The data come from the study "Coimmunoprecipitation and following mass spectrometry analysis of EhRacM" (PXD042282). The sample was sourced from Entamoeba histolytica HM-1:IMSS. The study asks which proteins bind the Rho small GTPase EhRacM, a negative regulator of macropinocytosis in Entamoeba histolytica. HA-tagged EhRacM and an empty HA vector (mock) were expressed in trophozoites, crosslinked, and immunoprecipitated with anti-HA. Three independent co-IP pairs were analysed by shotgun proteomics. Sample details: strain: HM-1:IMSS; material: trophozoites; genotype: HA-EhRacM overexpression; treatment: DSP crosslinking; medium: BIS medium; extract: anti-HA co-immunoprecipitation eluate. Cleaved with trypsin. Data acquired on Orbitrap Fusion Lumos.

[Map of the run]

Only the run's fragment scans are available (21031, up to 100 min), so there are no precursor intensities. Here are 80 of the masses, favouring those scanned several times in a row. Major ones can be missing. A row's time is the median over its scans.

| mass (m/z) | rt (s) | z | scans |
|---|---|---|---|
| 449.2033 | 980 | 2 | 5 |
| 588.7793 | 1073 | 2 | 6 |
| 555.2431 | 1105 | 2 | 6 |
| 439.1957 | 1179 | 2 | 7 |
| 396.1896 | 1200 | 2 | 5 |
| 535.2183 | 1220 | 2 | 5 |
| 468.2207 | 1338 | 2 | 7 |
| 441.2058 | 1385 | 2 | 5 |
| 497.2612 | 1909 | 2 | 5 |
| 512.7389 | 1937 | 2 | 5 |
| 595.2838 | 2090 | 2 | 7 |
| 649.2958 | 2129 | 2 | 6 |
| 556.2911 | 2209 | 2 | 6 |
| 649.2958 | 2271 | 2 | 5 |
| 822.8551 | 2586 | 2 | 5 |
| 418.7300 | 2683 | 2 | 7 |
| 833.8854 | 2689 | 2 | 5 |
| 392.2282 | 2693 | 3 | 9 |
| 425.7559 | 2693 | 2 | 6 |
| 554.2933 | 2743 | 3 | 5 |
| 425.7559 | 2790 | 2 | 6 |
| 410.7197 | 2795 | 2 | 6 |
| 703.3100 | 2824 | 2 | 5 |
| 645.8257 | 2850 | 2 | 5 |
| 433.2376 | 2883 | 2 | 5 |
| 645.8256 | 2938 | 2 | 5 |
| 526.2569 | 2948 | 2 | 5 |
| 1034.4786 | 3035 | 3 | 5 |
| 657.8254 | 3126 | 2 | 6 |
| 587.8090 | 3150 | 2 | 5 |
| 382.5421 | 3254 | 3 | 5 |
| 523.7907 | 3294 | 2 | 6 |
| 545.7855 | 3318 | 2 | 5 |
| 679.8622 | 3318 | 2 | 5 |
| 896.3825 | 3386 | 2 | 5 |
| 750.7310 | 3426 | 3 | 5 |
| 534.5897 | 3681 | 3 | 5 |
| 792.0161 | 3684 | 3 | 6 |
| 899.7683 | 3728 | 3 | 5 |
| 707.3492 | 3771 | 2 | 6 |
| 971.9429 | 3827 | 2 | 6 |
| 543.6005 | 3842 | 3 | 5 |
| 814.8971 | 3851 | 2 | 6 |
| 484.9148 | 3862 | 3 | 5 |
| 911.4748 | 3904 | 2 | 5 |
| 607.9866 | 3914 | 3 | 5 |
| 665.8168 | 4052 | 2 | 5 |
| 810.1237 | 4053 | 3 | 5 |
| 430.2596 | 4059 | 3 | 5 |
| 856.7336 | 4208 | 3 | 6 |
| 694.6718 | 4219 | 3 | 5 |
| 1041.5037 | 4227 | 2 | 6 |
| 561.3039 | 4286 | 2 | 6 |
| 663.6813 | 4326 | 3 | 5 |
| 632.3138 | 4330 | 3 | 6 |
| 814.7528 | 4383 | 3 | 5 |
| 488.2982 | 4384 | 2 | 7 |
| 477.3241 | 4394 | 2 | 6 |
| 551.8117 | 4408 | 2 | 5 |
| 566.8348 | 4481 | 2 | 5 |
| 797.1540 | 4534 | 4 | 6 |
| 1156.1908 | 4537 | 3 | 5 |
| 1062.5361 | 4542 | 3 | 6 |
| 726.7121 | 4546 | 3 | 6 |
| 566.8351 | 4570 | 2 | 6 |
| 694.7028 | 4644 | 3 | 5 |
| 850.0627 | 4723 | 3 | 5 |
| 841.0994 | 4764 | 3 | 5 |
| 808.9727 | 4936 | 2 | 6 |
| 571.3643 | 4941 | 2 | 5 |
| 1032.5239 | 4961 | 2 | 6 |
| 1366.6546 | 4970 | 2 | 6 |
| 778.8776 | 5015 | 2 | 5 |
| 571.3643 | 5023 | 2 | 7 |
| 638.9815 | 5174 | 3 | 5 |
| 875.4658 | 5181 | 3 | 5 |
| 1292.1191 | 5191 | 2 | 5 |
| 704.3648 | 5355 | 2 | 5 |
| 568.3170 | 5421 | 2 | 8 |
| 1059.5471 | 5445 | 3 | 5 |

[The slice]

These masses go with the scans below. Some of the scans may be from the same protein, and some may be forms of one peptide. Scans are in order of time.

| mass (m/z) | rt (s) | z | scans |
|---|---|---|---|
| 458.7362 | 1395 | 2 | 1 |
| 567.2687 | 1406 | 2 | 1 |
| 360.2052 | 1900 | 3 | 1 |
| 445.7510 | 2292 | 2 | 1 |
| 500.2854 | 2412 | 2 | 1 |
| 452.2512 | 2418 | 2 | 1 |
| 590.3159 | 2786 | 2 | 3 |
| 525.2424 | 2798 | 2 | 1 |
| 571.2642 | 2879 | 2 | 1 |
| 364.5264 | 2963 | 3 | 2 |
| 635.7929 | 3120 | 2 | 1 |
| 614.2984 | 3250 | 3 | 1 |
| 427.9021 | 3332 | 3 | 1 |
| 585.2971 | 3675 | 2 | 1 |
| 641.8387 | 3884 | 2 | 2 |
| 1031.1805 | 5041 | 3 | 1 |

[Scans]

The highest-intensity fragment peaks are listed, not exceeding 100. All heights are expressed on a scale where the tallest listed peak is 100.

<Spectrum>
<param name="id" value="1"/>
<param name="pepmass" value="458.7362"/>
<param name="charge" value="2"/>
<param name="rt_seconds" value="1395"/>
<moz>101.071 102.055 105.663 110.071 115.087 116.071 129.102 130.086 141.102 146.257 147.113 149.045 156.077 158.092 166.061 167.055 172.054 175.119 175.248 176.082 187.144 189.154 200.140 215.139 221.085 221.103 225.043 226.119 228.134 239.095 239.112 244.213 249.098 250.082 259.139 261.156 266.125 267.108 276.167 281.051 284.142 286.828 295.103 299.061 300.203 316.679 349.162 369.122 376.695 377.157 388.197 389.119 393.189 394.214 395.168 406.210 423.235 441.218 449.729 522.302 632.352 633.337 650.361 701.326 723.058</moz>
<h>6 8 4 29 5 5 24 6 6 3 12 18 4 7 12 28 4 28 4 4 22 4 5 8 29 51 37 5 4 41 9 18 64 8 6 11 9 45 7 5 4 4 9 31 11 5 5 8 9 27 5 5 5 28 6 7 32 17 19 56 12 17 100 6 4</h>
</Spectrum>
Peak labels: 175.119: y1+ | 276.167: y2+ | 423.235: y3+ | 522.302: y4+ | 650.361: y5+ | 394.214: y6++ | 267.108: b2+ | 395.168: b3+ | 158.092: y1-NH3+ | 259.139: y2-NH3+ | 406.210: y3-NH3+ | 632.352: y5-H2O+ | 633.337: y5-NH3+ | 316.679: y5-H2O++ | 249.098: b2-H2O+ | 377.157: b3-H2O+ | 102.055: a1+ | 239.112: a2+ | 449.729: parent-H2O++ | 200.140: internal QV-CO | 228.134: internal QV | 266.125: internal HQ | 101.071: immonium Q | 110.071: immonium H
Proposed sequence: EHQVFTR
Confidence: 99%
Alternatives: none
Source protein: Probable threonine--tRNA ligase, cytoplasmic (EHI_103730, C4LVL5)

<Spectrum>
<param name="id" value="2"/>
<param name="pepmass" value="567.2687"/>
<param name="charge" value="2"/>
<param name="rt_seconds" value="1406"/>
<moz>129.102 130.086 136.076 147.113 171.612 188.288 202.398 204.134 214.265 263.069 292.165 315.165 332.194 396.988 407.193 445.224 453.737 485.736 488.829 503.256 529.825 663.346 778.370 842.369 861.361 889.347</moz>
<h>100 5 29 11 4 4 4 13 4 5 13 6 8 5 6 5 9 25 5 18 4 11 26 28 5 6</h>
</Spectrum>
Peak labels: 147.113: y1+ | 204.134: y2+ | 332.194: y3+ | 842.369: y7+ | 485.736: y8++ | 292.165: b2+ | 407.193: b3+ | 129.102: y1-H2O+ | 130.086: y1-NH3+ | 315.165: y3-NH3+ | 663.346: y6-CH4SO+ | 778.370: y7-CH4SO+ | 453.737: y8-CH4SO++ | 263.069: internal DM[Oxidation] | 136.076: immonium Y
Proposed sequence: YKDM[Oxidation]TFQGK
Confidence: 99%
Alternatives: none
Source protein: Probable threonine--tRNA ligase, cytoplasmic (EHI_103730, C4LVL5)

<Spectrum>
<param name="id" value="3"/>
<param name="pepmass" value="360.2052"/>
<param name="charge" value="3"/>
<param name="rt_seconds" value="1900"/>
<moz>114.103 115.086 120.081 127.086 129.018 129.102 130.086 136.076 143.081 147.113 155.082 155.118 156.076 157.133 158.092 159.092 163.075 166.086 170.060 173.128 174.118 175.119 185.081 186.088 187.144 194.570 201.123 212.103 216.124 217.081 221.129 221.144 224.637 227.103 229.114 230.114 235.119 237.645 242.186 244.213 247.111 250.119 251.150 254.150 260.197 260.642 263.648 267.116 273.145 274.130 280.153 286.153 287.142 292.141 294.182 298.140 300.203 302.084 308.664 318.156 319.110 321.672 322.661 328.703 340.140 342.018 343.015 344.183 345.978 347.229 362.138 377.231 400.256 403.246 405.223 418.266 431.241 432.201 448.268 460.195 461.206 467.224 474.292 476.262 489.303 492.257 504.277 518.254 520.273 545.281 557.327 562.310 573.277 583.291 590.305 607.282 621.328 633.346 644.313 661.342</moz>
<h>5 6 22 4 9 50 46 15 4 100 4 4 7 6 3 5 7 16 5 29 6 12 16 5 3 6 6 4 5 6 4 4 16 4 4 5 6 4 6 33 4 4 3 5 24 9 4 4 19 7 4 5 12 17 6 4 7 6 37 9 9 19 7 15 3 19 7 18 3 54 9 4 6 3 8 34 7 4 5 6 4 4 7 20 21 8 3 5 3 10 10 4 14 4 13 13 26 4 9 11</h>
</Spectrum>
Peak labels: 147.113: y1+ | 260.197: y2+ | 347.229: y3+ | 174.118: y3++ | 418.266: y4+ | 489.303: y5+ | 155.082: b2+ | 292.141: b3+ | 405.223: b4+ | 476.262: b5+ | 590.305: b6+ | 661.342: b7+ | 129.102: y1-H2O+ | 130.086: y1-NH3+ | 242.186: y2-H2O+ | 400.256: y4-H2O+ | 201.123: y4-NH3++ | 274.130: b3-H2O+ | 573.277: b6-NH3+ | 287.142: b6-NH3++ | 644.313: b7-NH3+ | 322.661: b7-NH3++ | 127.086: a2+ | 377.231: a4+ | 448.268: a5+ | 562.310: a6+ | 633.346: a7+ | 212.103: internal AAS-H2O | 230.114: internal AAS
Proposed sequence: GPHLANAASIK
Confidence: 99%
Alternatives: none
Source protein: Probable threonine--tRNA ligase, cytoplasmic (EHI_103730, C4LVL5)

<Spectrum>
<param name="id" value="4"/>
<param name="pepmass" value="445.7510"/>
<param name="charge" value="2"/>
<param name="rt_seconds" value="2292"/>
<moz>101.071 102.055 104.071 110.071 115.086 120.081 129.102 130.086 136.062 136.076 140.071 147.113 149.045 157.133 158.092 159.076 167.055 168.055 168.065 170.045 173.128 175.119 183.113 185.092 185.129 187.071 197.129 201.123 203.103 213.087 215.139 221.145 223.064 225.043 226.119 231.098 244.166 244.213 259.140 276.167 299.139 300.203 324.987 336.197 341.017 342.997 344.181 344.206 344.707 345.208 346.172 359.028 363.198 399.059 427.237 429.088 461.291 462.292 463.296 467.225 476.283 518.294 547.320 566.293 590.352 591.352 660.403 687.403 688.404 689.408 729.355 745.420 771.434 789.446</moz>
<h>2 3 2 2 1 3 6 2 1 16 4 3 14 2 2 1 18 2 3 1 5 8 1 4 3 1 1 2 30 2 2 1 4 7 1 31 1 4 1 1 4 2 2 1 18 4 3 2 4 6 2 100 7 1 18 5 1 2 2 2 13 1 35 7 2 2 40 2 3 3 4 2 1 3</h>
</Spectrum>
Peak labels: 175.119: y1+ | 276.167: y2+ | 363.198: y3+ | 476.283: y4+ | 547.320: y5+ | 660.403: y6+ | 789.446: y7+ | 231.098: b2+ | 344.181: b3+ | 158.092: y1-NH3+ | 259.140: y2-NH3+ | 346.172: y3-NH3+ | 771.434: y7-H2O+ | 213.087: b2-H2O+ | 203.103: a2+ | 102.055: immonium E
Proposed sequence: TEIALSTR
Confidence: 99%
Alternatives: none
Source protein: Probable threonine--tRNA ligase, cytoplasmic (EHI_103730, C4LVL5)

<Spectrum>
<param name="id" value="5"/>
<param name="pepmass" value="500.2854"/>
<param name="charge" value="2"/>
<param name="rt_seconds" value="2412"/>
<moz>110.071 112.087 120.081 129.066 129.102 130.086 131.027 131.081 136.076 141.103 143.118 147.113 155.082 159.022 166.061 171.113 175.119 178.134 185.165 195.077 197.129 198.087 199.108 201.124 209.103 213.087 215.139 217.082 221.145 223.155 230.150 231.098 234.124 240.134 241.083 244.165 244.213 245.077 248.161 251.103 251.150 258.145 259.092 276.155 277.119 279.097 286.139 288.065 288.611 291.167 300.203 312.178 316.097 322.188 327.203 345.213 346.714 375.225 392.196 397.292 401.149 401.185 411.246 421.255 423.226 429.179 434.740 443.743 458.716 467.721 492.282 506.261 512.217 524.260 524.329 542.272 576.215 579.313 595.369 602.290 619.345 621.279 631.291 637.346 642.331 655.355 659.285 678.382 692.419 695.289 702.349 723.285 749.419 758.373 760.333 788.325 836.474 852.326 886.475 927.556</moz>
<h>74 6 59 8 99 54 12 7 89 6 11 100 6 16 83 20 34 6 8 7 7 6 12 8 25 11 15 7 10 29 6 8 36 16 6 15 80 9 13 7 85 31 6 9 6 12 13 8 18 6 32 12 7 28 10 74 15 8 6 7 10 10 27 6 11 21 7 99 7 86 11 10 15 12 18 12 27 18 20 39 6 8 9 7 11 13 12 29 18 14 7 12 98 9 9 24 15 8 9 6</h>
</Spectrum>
Peak labels: 147.113: y1+ | 248.161: y2+ | 345.213: y3+ | 492.282: y4+ | 579.313: y5+ | 678.382: y6+ | 749.419: y7+ | 886.475: y8+ | 443.743: y8++ | 251.150: b2+ | 322.188: b3+ | 421.255: b4+ | 655.355: b6+ | 129.102: y1-H2O+ | 130.086: y1-NH3+ | 230.150: y2-H2O+ | 327.203: y3-H2O+ | 434.740: y8-H2O++ | 637.346: b6-H2O+ | 223.155: a2+ | 240.134: internal AVS-H2O | 258.145: internal AVS | 110.071: immonium H | 120.081: immonium F
Proposed sequence: IHAVSFPTK
Confidence: 99%
Alternatives: none
Source protein: Probable threonine--tRNA ligase, cytoplasmic (EHI_103730, C4LVL5)
Probably co-isolated: EEYDESGPAIVHR [z=3] - 175.119: y1+ | 259.092: b2+ | 312.178: y2+ | 411.246: y3+ | 524.329: y4+ | 595.369: y5+ | 692.419: y6+ | 836.474: y8+

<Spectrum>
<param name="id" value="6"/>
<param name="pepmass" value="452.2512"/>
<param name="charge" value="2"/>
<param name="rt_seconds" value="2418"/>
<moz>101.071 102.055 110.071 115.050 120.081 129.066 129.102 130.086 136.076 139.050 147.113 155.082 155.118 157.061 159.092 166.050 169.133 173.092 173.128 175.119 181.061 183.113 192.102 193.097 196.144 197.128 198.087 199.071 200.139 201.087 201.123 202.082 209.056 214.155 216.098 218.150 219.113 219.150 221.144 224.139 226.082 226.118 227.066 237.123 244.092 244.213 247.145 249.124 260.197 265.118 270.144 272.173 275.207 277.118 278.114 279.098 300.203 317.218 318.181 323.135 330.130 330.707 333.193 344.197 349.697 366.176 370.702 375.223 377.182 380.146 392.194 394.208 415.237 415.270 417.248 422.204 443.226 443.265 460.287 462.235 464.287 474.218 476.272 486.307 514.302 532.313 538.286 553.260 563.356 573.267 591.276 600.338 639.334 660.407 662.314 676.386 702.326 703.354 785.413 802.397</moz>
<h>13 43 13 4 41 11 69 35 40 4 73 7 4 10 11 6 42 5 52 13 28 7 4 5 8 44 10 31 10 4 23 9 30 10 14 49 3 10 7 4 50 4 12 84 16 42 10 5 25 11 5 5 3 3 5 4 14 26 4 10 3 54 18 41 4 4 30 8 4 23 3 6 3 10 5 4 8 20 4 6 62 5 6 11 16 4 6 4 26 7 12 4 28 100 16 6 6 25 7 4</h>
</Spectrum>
Peak labels: 147.113: y1+ | 218.150: y2+ | 317.218: y3+ | 464.287: y4+ | 563.356: y5+ | 660.407: y6+ | 330.707: y6++ | 244.092: b2+ | 129.102: y1-H2O+ | 130.086: y1-NH3+ | 200.139: y2-H2O+ | 201.123: y2-NH3+ | 226.082: b2-H2O+ | 227.066: b2-NH3+ | 323.135: b3-H2O+ | 422.204: b4-H2O+ | 102.055: a1+ | 216.098: a2+ | 318.181: internal FVA | 344.197: internal PVF | 417.248: internal VFVA | 443.265: internal PVFV | 514.302: internal PVFVA | 120.081: immonium F
Proposed sequence: ENPVFVAK
Confidence: 99%
Alternatives: none
Source protein: Probable threonine--tRNA ligase, cytoplasmic (EHI_103730, C4LVL5)

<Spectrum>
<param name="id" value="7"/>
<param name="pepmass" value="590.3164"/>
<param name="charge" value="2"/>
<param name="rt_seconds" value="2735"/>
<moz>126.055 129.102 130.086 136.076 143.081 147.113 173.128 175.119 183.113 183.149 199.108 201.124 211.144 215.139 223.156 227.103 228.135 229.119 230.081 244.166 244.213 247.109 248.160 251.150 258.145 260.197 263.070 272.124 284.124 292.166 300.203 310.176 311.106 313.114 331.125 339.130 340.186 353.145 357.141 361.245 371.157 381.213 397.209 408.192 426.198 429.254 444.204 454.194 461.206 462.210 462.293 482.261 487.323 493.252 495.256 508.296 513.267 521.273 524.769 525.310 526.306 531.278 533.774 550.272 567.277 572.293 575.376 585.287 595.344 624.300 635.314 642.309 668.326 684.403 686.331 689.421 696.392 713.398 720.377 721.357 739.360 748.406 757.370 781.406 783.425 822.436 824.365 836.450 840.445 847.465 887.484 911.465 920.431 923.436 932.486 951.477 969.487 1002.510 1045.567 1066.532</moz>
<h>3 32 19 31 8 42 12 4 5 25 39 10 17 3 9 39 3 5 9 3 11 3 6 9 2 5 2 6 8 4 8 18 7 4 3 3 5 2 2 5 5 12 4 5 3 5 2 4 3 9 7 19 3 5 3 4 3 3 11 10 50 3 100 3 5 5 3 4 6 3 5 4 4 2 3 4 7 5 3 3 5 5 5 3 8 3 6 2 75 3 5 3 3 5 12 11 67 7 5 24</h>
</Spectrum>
Peak labels: 147.113: y1+ | 310.176: y2+ | 381.213: y3+ | 482.261: y4+ | 595.344: y5+ | 696.392: y6+ | 783.425: y7+ | 840.445: y8+ | 969.487: y9+ | 1066.532: y10+ | 533.774: y10++ | 211.144: b2+ | 340.186: b3+ | 397.209: b4+ | 585.287: b6+ | 129.102: y1-H2O+ | 130.086: y1-NH3+ | 292.166: y2-H2O+ | 822.436: y8-H2O+ | 951.477: y9-H2O+ | 524.769: y10-H2O++ | 567.277: b6-H2O+ | 781.406: b8-H2O+ | 183.149: a2+ | 199.108: internal PE-CO | 215.139: internal TI | 227.103: internal PE | 284.124: internal PEG | 371.157: internal PEGS | 136.076: immonium Y
Proposed sequence: LPEGSTITAYK
Confidence: 99%
Alternatives: none
Source protein: Probable threonine--tRNA ligase, cytoplasmic (EHI_103730, C4LVL5)

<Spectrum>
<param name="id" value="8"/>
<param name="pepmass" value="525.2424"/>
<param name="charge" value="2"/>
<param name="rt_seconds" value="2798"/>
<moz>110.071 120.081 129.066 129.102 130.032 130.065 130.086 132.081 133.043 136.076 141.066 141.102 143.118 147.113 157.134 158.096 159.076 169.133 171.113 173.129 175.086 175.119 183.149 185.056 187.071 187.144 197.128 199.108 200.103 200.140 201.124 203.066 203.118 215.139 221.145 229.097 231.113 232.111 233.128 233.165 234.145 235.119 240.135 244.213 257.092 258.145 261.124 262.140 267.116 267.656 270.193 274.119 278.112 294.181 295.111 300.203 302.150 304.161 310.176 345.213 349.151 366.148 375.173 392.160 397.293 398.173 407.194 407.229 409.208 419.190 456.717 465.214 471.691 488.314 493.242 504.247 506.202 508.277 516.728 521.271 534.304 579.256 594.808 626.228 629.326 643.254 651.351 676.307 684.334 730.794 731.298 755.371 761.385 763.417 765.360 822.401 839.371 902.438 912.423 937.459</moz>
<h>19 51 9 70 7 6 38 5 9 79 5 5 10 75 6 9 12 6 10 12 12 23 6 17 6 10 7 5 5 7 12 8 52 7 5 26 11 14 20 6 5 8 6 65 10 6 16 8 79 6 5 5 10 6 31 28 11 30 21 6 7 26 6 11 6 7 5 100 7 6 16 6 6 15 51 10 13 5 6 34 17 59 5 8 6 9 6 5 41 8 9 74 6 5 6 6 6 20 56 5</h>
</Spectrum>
Peak labels: 147.113: y1+ | 310.176: y2+ | 407.229: y3+ | 521.271: y4+ | 684.334: y5+ | 755.371: y6+ | 902.438: y7+ | 295.111: b2+ | 366.148: b3+ | 643.254: b5+ | 129.102: y1-H2O+ | 130.086: y1-NH3+ | 504.247: y4-NH3+ | 231.113: b2-CH4SO+ | 302.150: b3-CH4SO+ | 465.214: b4-CH4SO+ | 579.256: b5-CH4SO+ | 626.228: b5-NH3+ | 676.307: b6-CH4SO+ | 839.371: b7-CH4SO+ | 267.116: a2+ | 493.242: parent-CH4SO++ | 516.728: parent-NH3++ | 349.151: internal AYN | 120.081: immonium F | 136.076: immonium Y
Proposed sequence: M[Oxidation]FAYNPYK
Confidence: 99%
Alternatives: none
Source protein: Probable threonine--tRNA ligase, cytoplasmic (EHI_103730, C4LVL5)

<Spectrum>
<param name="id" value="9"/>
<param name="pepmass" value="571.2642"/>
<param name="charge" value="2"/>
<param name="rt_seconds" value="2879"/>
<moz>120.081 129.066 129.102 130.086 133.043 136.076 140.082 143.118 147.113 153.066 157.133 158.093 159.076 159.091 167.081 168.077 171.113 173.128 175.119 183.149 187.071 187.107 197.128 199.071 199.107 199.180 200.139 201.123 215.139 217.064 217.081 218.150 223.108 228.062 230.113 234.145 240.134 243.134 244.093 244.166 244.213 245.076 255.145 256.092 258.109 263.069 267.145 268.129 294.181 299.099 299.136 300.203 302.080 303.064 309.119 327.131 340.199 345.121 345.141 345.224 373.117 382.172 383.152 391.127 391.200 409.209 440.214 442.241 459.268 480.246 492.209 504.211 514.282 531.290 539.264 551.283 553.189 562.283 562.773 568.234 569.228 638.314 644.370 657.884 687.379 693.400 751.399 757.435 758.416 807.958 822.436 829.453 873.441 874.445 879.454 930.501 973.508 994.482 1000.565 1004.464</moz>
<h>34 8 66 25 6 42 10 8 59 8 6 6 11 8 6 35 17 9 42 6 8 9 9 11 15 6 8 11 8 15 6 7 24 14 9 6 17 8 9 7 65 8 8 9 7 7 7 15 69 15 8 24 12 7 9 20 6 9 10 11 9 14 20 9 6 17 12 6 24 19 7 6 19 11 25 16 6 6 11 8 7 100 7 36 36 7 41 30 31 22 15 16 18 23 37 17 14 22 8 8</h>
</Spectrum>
Peak labels: 147.113: y1+ | 294.181: y2+ | 409.209: y3+ | 480.246: y4+ | 551.283: y5+ | 638.314: y6+ | 751.399: y7+ | 822.436: y8+ | 879.454: y9+ | 994.482: y10+ | 263.069: b2+ | 391.127: b4+ | 504.211: b5+ | 129.102: y1-H2O+ | 130.086: y1-NH3+ | 391.200: y3-H2O+ | 199.071: b2-CH4SO+ | 256.092: b3-CH4SO+ | 302.080: b3-H2O+ | 303.064: b3-NH3+ | 327.131: b4-CH4SO+ | 373.117: b4-H2O+ | 440.214: b5-CH4SO+ | 539.264: parent-CH4SO++ | 230.113: internal SAA | 244.093: internal N[Deamidated]GA | 258.109: internal AAD | 345.141: internal SAAD | 120.081: immonium F
Proposed sequence: M[Oxidation]N[Deamidated]GAISAADFK
Confidence: 99%
Alternatives: none
Source protein: Probable threonine--tRNA ligase, cytoplasmic (EHI_103730, C4LVL5)

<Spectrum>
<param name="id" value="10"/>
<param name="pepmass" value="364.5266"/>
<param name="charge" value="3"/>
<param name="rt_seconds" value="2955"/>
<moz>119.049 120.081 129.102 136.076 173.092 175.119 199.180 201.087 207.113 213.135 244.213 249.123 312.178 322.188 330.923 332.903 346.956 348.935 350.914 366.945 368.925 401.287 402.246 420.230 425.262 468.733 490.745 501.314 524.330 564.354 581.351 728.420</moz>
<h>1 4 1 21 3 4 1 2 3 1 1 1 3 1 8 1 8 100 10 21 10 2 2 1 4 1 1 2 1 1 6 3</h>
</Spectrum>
Peak labels: 175.119: y1+ | 312.178: y2+ | 425.262: y3+ | 213.135: y3++ | 524.330: y4+ | 581.351: y5+ | 728.420: y6+ | 420.230: y7-H2O++ | 207.113: a2+ | 120.081: immonium F | 136.076: immonium Y
Proposed sequence: YAEFGVLHR
Confidence: 99%
Alternatives: none
Source protein: Probable threonine--tRNA ligase, cytoplasmic (EHI_103730, C4LVL5)

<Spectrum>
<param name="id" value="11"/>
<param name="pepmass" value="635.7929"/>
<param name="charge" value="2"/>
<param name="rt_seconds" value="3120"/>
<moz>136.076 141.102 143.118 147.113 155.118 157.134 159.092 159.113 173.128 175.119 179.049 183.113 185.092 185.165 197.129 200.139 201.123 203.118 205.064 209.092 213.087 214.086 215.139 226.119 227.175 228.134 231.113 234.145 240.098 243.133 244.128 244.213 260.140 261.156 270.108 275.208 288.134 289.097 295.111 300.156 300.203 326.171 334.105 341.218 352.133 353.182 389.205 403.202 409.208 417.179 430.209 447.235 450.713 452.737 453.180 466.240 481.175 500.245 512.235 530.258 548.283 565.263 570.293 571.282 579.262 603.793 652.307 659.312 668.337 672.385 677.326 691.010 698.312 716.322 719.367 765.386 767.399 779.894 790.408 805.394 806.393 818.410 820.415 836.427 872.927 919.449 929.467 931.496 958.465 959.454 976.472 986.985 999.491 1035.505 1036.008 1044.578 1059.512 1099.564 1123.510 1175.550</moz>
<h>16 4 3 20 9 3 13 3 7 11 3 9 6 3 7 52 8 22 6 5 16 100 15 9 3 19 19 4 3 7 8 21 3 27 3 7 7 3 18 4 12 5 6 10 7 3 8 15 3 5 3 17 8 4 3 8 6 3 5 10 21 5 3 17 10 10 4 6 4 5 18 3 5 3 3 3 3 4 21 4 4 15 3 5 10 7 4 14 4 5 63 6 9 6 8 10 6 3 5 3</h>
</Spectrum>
Peak labels: 147.113: y1+ | 261.156: y2+ | 447.235: y3+ | 548.283: y4+ | 677.326: y5+ | 790.408: y6+ | 919.449: y7+ | 976.472: y8+ | 1123.510: y9+ | 295.111: b2+ | 352.133: b3+ | 481.175: b4+ | 244.128: y2-NH3+ | 430.209: y3-NH3+ | 659.312: y5-H2O+ | 958.465: y8-H2O+ | 959.454: y8-NH3+ | 1059.512: y9-CH4SO+ | 231.113: b2-CH4SO+ | 288.134: b3-CH4SO+ | 417.179: b4-CH4SO+ | 530.258: b5-CH4SO+ | 453.180: a4+ | 603.793: parent-CH4SO++ | 300.156: internal GEI | 334.105: internal M[Oxidation]GE | 159.092: immonium W
Proposed sequence: FM[Oxidation]GEIETWNK
Confidence: 99%
Alternatives: none
Source protein: Probable threonine--tRNA ligase, cytoplasmic (EHI_103730, C4LVL5)
Probably co-isolated: REDVAPHVYAIADGAYR [z=3] - 175.119: y1+ | 466.240: y4+ | 500.245: b4+ | 571.282: b5+ | 652.307: y6+ | 668.337: b6+ | 765.386: y7+ | 805.394: b7+ | 836.427: y8+ | 999.491: y9+

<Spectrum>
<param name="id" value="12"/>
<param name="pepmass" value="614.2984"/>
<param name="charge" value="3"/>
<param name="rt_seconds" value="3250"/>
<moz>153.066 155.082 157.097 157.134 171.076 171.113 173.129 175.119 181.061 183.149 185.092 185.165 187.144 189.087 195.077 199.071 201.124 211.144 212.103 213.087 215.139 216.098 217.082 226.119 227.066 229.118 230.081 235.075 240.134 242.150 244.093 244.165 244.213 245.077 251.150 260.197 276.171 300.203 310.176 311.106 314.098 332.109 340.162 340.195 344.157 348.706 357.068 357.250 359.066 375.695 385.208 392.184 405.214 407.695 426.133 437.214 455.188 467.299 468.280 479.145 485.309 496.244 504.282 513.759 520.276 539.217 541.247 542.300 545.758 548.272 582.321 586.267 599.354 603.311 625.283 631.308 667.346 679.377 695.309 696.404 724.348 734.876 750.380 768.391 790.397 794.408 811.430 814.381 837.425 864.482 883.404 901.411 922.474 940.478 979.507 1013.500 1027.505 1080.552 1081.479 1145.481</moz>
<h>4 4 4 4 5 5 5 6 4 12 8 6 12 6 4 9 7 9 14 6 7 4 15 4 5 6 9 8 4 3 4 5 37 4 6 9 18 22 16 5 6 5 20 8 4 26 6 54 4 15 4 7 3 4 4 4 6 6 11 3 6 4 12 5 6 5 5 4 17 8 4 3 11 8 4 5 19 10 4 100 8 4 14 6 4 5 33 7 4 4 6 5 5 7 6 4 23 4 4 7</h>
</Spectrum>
Peak labels: 260.197: y2+ | 357.250: y3+ | 485.309: y4+ | 599.354: y5+ | 696.404: y6+ | 348.706: y6++ | 811.430: y7+ | 940.478: y8+ | 1027.505: y9+ | 276.171: b2+ | 504.282: b4+ | 667.346: b5+ | 814.381: b6+ | 407.695: b6++ | 901.411: b7+ | 1145.481: b9+ | 467.299: y4-H2O+ | 468.280: y4-NH3+ | 582.321: y5-NH3+ | 679.377: y6-NH3+ | 340.195: y6-NH3++ | 794.408: y7-NH3+ | 750.380: b6-CH4SO+ | 883.404: b7-H2O+ | 1081.479: b9-CH4SO+ | 183.149: internal PL-CO | 185.092: internal DP-CO | 189.087: internal SE-CO | 199.071: internal SE-H2O | 201.124: internal LD-CO | 211.144: internal PL | 212.103: internal PN | 213.087: internal DP | 217.082: internal SE | 226.119: internal QP | 227.066: internal ED-H2O | 229.118: internal LD | 235.075: internal M[Oxidation]S | 245.077: internal ED | 311.106: internal YM[Oxidation] | 314.098: internal SED-H2O | 332.109: internal SED | 340.162: internal PNQ | 392.184: internal LDY | 426.133: internal DYM[Oxidation] | 437.214: internal PNQP | 455.188: internal DPNQ | 479.145: internal M[Oxidation]SED | 520.276: internal KLDY | 539.217: internal LDYM[Oxidation]
Proposed sequence: FKLDYM[Oxidation]SEDPNQPLK
Confidence: 99%
Alternatives: none
Source protein: Probable threonine--tRNA ligase, cytoplasmic (EHI_103730, C4LVL5)

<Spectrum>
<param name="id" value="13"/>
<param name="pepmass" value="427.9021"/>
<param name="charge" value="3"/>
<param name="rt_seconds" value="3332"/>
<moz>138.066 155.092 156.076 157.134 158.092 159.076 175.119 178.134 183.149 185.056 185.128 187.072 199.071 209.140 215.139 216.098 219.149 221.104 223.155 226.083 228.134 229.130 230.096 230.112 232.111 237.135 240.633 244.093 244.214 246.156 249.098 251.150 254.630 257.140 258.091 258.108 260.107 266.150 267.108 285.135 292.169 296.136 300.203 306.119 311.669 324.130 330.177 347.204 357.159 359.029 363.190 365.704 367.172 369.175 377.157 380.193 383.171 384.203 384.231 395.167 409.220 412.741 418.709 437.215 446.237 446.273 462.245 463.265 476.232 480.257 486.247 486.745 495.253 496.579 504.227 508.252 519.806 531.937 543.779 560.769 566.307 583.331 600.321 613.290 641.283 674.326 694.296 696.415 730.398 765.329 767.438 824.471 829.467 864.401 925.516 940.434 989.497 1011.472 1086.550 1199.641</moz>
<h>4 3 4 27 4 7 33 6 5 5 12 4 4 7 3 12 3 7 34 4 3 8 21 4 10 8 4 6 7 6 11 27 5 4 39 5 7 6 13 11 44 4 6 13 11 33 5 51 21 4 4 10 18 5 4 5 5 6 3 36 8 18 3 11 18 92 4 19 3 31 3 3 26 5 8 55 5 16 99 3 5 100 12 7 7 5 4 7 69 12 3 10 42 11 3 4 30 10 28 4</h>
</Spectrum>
Peak labels: 175.119: y1+ | 446.273: y4+ | 583.331: y5+ | 292.169: y5++ | 696.415: y6+ | 384.231: y7++ | 824.471: y8+ | 412.741: y8++ | 925.516: y9+ | 463.265: y9++ | 519.806: y10++ | 244.093: b2+ | 158.092: y1-NH3+ | 566.307: y5-NH3+ | 226.083: b2-H2O+ | 989.497: b10-NH3+ | 495.253: b10-NH3++ | 216.098: a2+ | 230.112: internal TGA | 409.220: internal HGLT
Proposed sequence: NELTGALHGLTR
Confidence: 99%
Alternatives: none
Source protein: Probable threonine--tRNA ligase, cytoplasmic (EHI_103730, C4LVL5)
Probably co-isolated: IAGEHLPC[Carbamidomethyl]VFHVTAR [z=4] - 185.128: b2+ | 246.156: y2+ | 347.204: y3+ | 508.252: b5+ | 730.398: y6+ | 829.467: y7+ | 1086.550: y9+ | 1199.641: y10+

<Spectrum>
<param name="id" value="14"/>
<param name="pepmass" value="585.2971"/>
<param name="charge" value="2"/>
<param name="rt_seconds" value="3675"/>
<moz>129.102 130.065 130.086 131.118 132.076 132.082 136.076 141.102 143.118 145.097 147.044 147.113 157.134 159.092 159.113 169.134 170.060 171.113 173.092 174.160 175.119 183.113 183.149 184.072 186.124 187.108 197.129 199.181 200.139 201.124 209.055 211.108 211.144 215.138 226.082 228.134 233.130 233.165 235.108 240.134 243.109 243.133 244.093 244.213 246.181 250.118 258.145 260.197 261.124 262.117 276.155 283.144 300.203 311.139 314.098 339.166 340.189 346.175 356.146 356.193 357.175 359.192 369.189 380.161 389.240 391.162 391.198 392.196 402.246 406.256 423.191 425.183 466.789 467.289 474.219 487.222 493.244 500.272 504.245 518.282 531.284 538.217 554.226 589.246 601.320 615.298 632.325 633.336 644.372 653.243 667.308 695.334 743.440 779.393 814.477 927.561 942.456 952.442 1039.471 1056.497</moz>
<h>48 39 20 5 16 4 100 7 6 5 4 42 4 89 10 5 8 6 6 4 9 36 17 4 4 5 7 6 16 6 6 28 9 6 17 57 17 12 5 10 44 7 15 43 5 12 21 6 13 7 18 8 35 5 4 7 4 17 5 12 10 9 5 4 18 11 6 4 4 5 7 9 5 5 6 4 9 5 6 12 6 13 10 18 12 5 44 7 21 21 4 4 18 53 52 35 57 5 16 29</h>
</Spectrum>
Peak labels: 147.113: y1+ | 276.155: y2+ | 389.240: y3+ | 518.282: y4+ | 632.325: y5+ | 779.393: y6+ | 942.456: y7+ | 1056.497: y8+ | 228.134: b2+ | 391.198: b3+ | 129.102: y1-H2O+ | 130.086: y1-NH3+ | 258.145: y2-H2O+ | 500.272: y4-H2O+ | 615.298: y5-NH3+ | 1039.471: y8-NH3+ | 211.108: b2-NH3+ | 200.139: a2+ | 339.166: internal NEL-H2O | 357.175: internal NEL | 391.162: internal FNE | 425.183: internal NYF | 504.245: internal FNEL | 554.226: internal YFNE | 136.076: immonium Y
Proposed sequence: LNYFNELEK
Confidence: 99%
Alternatives: none
Source protein: Probable threonine--tRNA ligase, cytoplasmic (EHI_103730, C4LVL5)

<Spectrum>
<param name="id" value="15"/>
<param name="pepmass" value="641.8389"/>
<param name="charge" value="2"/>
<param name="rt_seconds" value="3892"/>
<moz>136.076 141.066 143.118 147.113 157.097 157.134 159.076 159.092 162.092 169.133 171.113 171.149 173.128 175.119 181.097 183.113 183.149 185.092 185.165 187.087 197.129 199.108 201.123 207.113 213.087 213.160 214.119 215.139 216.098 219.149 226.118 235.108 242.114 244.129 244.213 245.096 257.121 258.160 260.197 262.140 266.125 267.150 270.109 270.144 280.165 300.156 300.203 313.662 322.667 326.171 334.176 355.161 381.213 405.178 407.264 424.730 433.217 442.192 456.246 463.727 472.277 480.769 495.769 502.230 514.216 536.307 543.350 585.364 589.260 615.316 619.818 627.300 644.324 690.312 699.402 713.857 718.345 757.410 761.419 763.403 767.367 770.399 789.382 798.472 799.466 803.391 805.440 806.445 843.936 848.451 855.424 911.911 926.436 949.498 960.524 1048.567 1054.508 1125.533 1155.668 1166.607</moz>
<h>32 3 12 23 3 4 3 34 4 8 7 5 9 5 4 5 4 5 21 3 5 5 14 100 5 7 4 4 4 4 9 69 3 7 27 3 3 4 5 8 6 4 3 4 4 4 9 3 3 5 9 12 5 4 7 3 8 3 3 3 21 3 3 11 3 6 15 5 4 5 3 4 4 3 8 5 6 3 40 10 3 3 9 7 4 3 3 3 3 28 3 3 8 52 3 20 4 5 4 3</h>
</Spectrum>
Peak labels: 147.113: y1+ | 260.197: y2+ | 407.264: y3+ | 536.307: y4+ | 761.419: y6+ | 381.213: y6++ | 848.451: y7+ | 424.730: y7++ | 949.498: y8+ | 1048.567: y9+ | 235.108: b2+ | 334.176: b3+ | 207.113: a2+ | 355.161: internal PQE | 405.178: internal QEF | 442.192: internal SPQE | 502.230: internal PQEF | 615.316: internal PQEFI
Proposed sequence: SFVTSPQEFIK
Confidence: 99%
Alternatives: none
Source protein: Probable threonine--tRNA ligase, cytoplasmic (EHI_103730, C4LVL5)
Probably co-isolated: QHHQLLPTYFDPSIVK [z=3] - 266.125: b2+ | 543.350: y5+ | 644.324: b5+ | 757.410: b6+ | 805.440: y7+ | 1166.607: y10+

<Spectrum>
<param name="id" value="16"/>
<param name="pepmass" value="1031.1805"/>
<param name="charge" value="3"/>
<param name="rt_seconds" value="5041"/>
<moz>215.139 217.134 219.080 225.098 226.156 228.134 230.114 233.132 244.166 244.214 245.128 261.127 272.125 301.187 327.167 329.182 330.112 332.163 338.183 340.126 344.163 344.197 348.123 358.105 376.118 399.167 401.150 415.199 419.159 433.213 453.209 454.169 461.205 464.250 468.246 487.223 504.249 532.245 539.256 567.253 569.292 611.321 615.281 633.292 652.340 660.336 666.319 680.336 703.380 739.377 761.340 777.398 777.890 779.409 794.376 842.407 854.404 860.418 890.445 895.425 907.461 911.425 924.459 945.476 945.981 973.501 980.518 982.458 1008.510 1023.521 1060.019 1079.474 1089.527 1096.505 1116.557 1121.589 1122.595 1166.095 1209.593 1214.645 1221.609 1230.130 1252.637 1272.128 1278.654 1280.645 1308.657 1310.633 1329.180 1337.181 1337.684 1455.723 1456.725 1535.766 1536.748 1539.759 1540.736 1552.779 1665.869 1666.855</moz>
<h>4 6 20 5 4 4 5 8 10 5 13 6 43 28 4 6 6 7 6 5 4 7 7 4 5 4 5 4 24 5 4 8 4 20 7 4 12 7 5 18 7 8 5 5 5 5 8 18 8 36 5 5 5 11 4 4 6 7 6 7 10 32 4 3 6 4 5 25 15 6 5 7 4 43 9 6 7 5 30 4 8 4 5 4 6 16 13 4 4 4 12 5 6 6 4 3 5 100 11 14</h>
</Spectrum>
Peak labels: 244.166: y2+ | 301.187: y3+ | 464.250: y4+ | 611.321: y5+ | 739.377: y7+ | 854.404: y8+ | 911.425: y9+ | 982.458: y10+ | 1096.505: y11+ | 1209.593: y12+ | 1308.657: y13+ | 1455.723: y14+ | 1552.779: y15+ | 1665.869: y16+ | 945.476: y18++ | 1060.019: y20++ | 1116.557: y21++ | 1166.095: y22++ | 1230.130: y23++ | 1280.645: y24++ | 1337.181: y25++ | 272.125: b3+ | 419.159: b4+ | 532.245: b5+ | 633.292: b6+ | 860.418: b8+ | 973.501: b9+ | 1539.759: b14+ | 226.156: y2-H2O+ | 1079.474: y11-NH3+ | 1535.766: y15-NH3+ | 1221.609: y23-NH3++ | 1272.128: y24-NH3++ | 401.150: b4-H2O+ | 468.246: b5-CH4SO+ | 569.292: b6-CH4SO+ | 615.281: b6-H2O+ | 842.407: b8-H2O+ | 504.249: a5+ | 215.139: internal LT | 217.134: internal PF-CO | 219.080: internal AM[Oxidation] | 225.098: internal SH | 228.134: internal QV | 230.114: internal TQ | 233.132: internal M[Oxidation]L-CO | 245.128: internal PF | 261.127: internal M[Oxidation]L | 329.182: internal TQV | 330.112: internal EAM[Oxidation]-H2O | 332.163: internal AM[Oxidation]L | 338.183: internal SHL | 340.126: internal DSH | 344.197: internal PFV | 348.123: internal EAM[Oxidation] | 433.213: internal AM[Oxidation]LT | 453.209: internal DSHL | 454.169: internal NDSH | 461.205: internal EAM[Oxidation]L | 945.981: y18++ isotope | 1337.684: y25++ isotope | 1456.725: y14+ isotope
Proposed sequence: AEAM[Oxidation]LTQVLNDSHLPFVINAGDGAFYGPK
Confidence: 99%
Alternatives: none
Source protein: Probable threonine--tRNA ligase, cytoplasmic (EHI_103730, C4LVL5)

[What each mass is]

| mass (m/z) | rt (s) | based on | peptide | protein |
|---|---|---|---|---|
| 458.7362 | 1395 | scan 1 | EHQVFTR | Probable threonine--tRNA ligase, cytoplasmic (C4LVL5) |
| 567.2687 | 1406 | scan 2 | YKDM[Oxidation]TFQGK | Probable threonine--tRNA ligase, cytoplasmic (C4LVL5) |
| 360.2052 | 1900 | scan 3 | GPHLANAASIK | Probable threonine--tRNA ligase, cytoplasmic (C4LVL5) |
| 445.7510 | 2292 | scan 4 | TEIALSTR | Probable threonine--tRNA ligase, cytoplasmic (C4LVL5) |
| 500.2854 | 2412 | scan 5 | IHAVSFPTK | Probable threonine--tRNA ligase, cytoplasmic (C4LVL5) |
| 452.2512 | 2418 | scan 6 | ENPVFVAK | Probable threonine--tRNA ligase, cytoplasmic (C4LVL5) |
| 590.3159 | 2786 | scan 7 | LPEGSTITAYK | Probable threonine--tRNA ligase, cytoplasmic (C4LVL5) |
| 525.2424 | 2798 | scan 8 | M[Oxidation]FAYNPYK | Probable threonine--tRNA ligase, cytoplasmic (C4LVL5) |
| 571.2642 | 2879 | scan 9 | M[Oxidation]N[Deamidated]GAISAADFK | Probable threonine--tRNA ligase, cytoplasmic (C4LVL5) |
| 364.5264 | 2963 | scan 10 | YAEFGVLHR | Probable threonine--tRNA ligase, cytoplasmic (C4LVL5) |
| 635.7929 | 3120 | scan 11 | FM[Oxidation]GEIETWNK | Probable threonine--tRNA ligase, cytoplasmic (C4LVL5) |
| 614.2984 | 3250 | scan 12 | FKLDYM[Oxidation]SEDPNQPLK | Probable threonine--tRNA ligase, cytoplasmic (C4LVL5) |
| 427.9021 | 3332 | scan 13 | NELTGALHGLTR | Probable threonine--tRNA ligase, cytoplasmic (C4LVL5) |
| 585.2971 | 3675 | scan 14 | LNYFNELEK | Probable threonine--tRNA ligase, cytoplasmic (C4LVL5) |
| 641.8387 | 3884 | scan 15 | SFVTSPQEFIK | Probable threonine--tRNA ligase, cytoplasmic (C4LVL5) |
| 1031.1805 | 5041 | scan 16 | AEAM[Oxidation]LTQVLNDSHLPFVINAGDGAFYGPK | Probable threonine--tRNA ligase, cytoplasmic (C4LVL5) |

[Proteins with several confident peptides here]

- Scans 1, 2, 3, 4, 5, 6, 7, 8, 9, 10, 11, 12, 13, 14, 15 and 16: 16 peptides of Probable threonine--tRNA ligase, cytoplasmic (EHI_103730, C4LVL5). These scans cover residues 19-27, 44-63, 74-81, 149-159, 171-177, 188-195, 202-212, 222-232, 256-264, 393-413, 453-460, 465-503 and 531-545 of its 676 residues.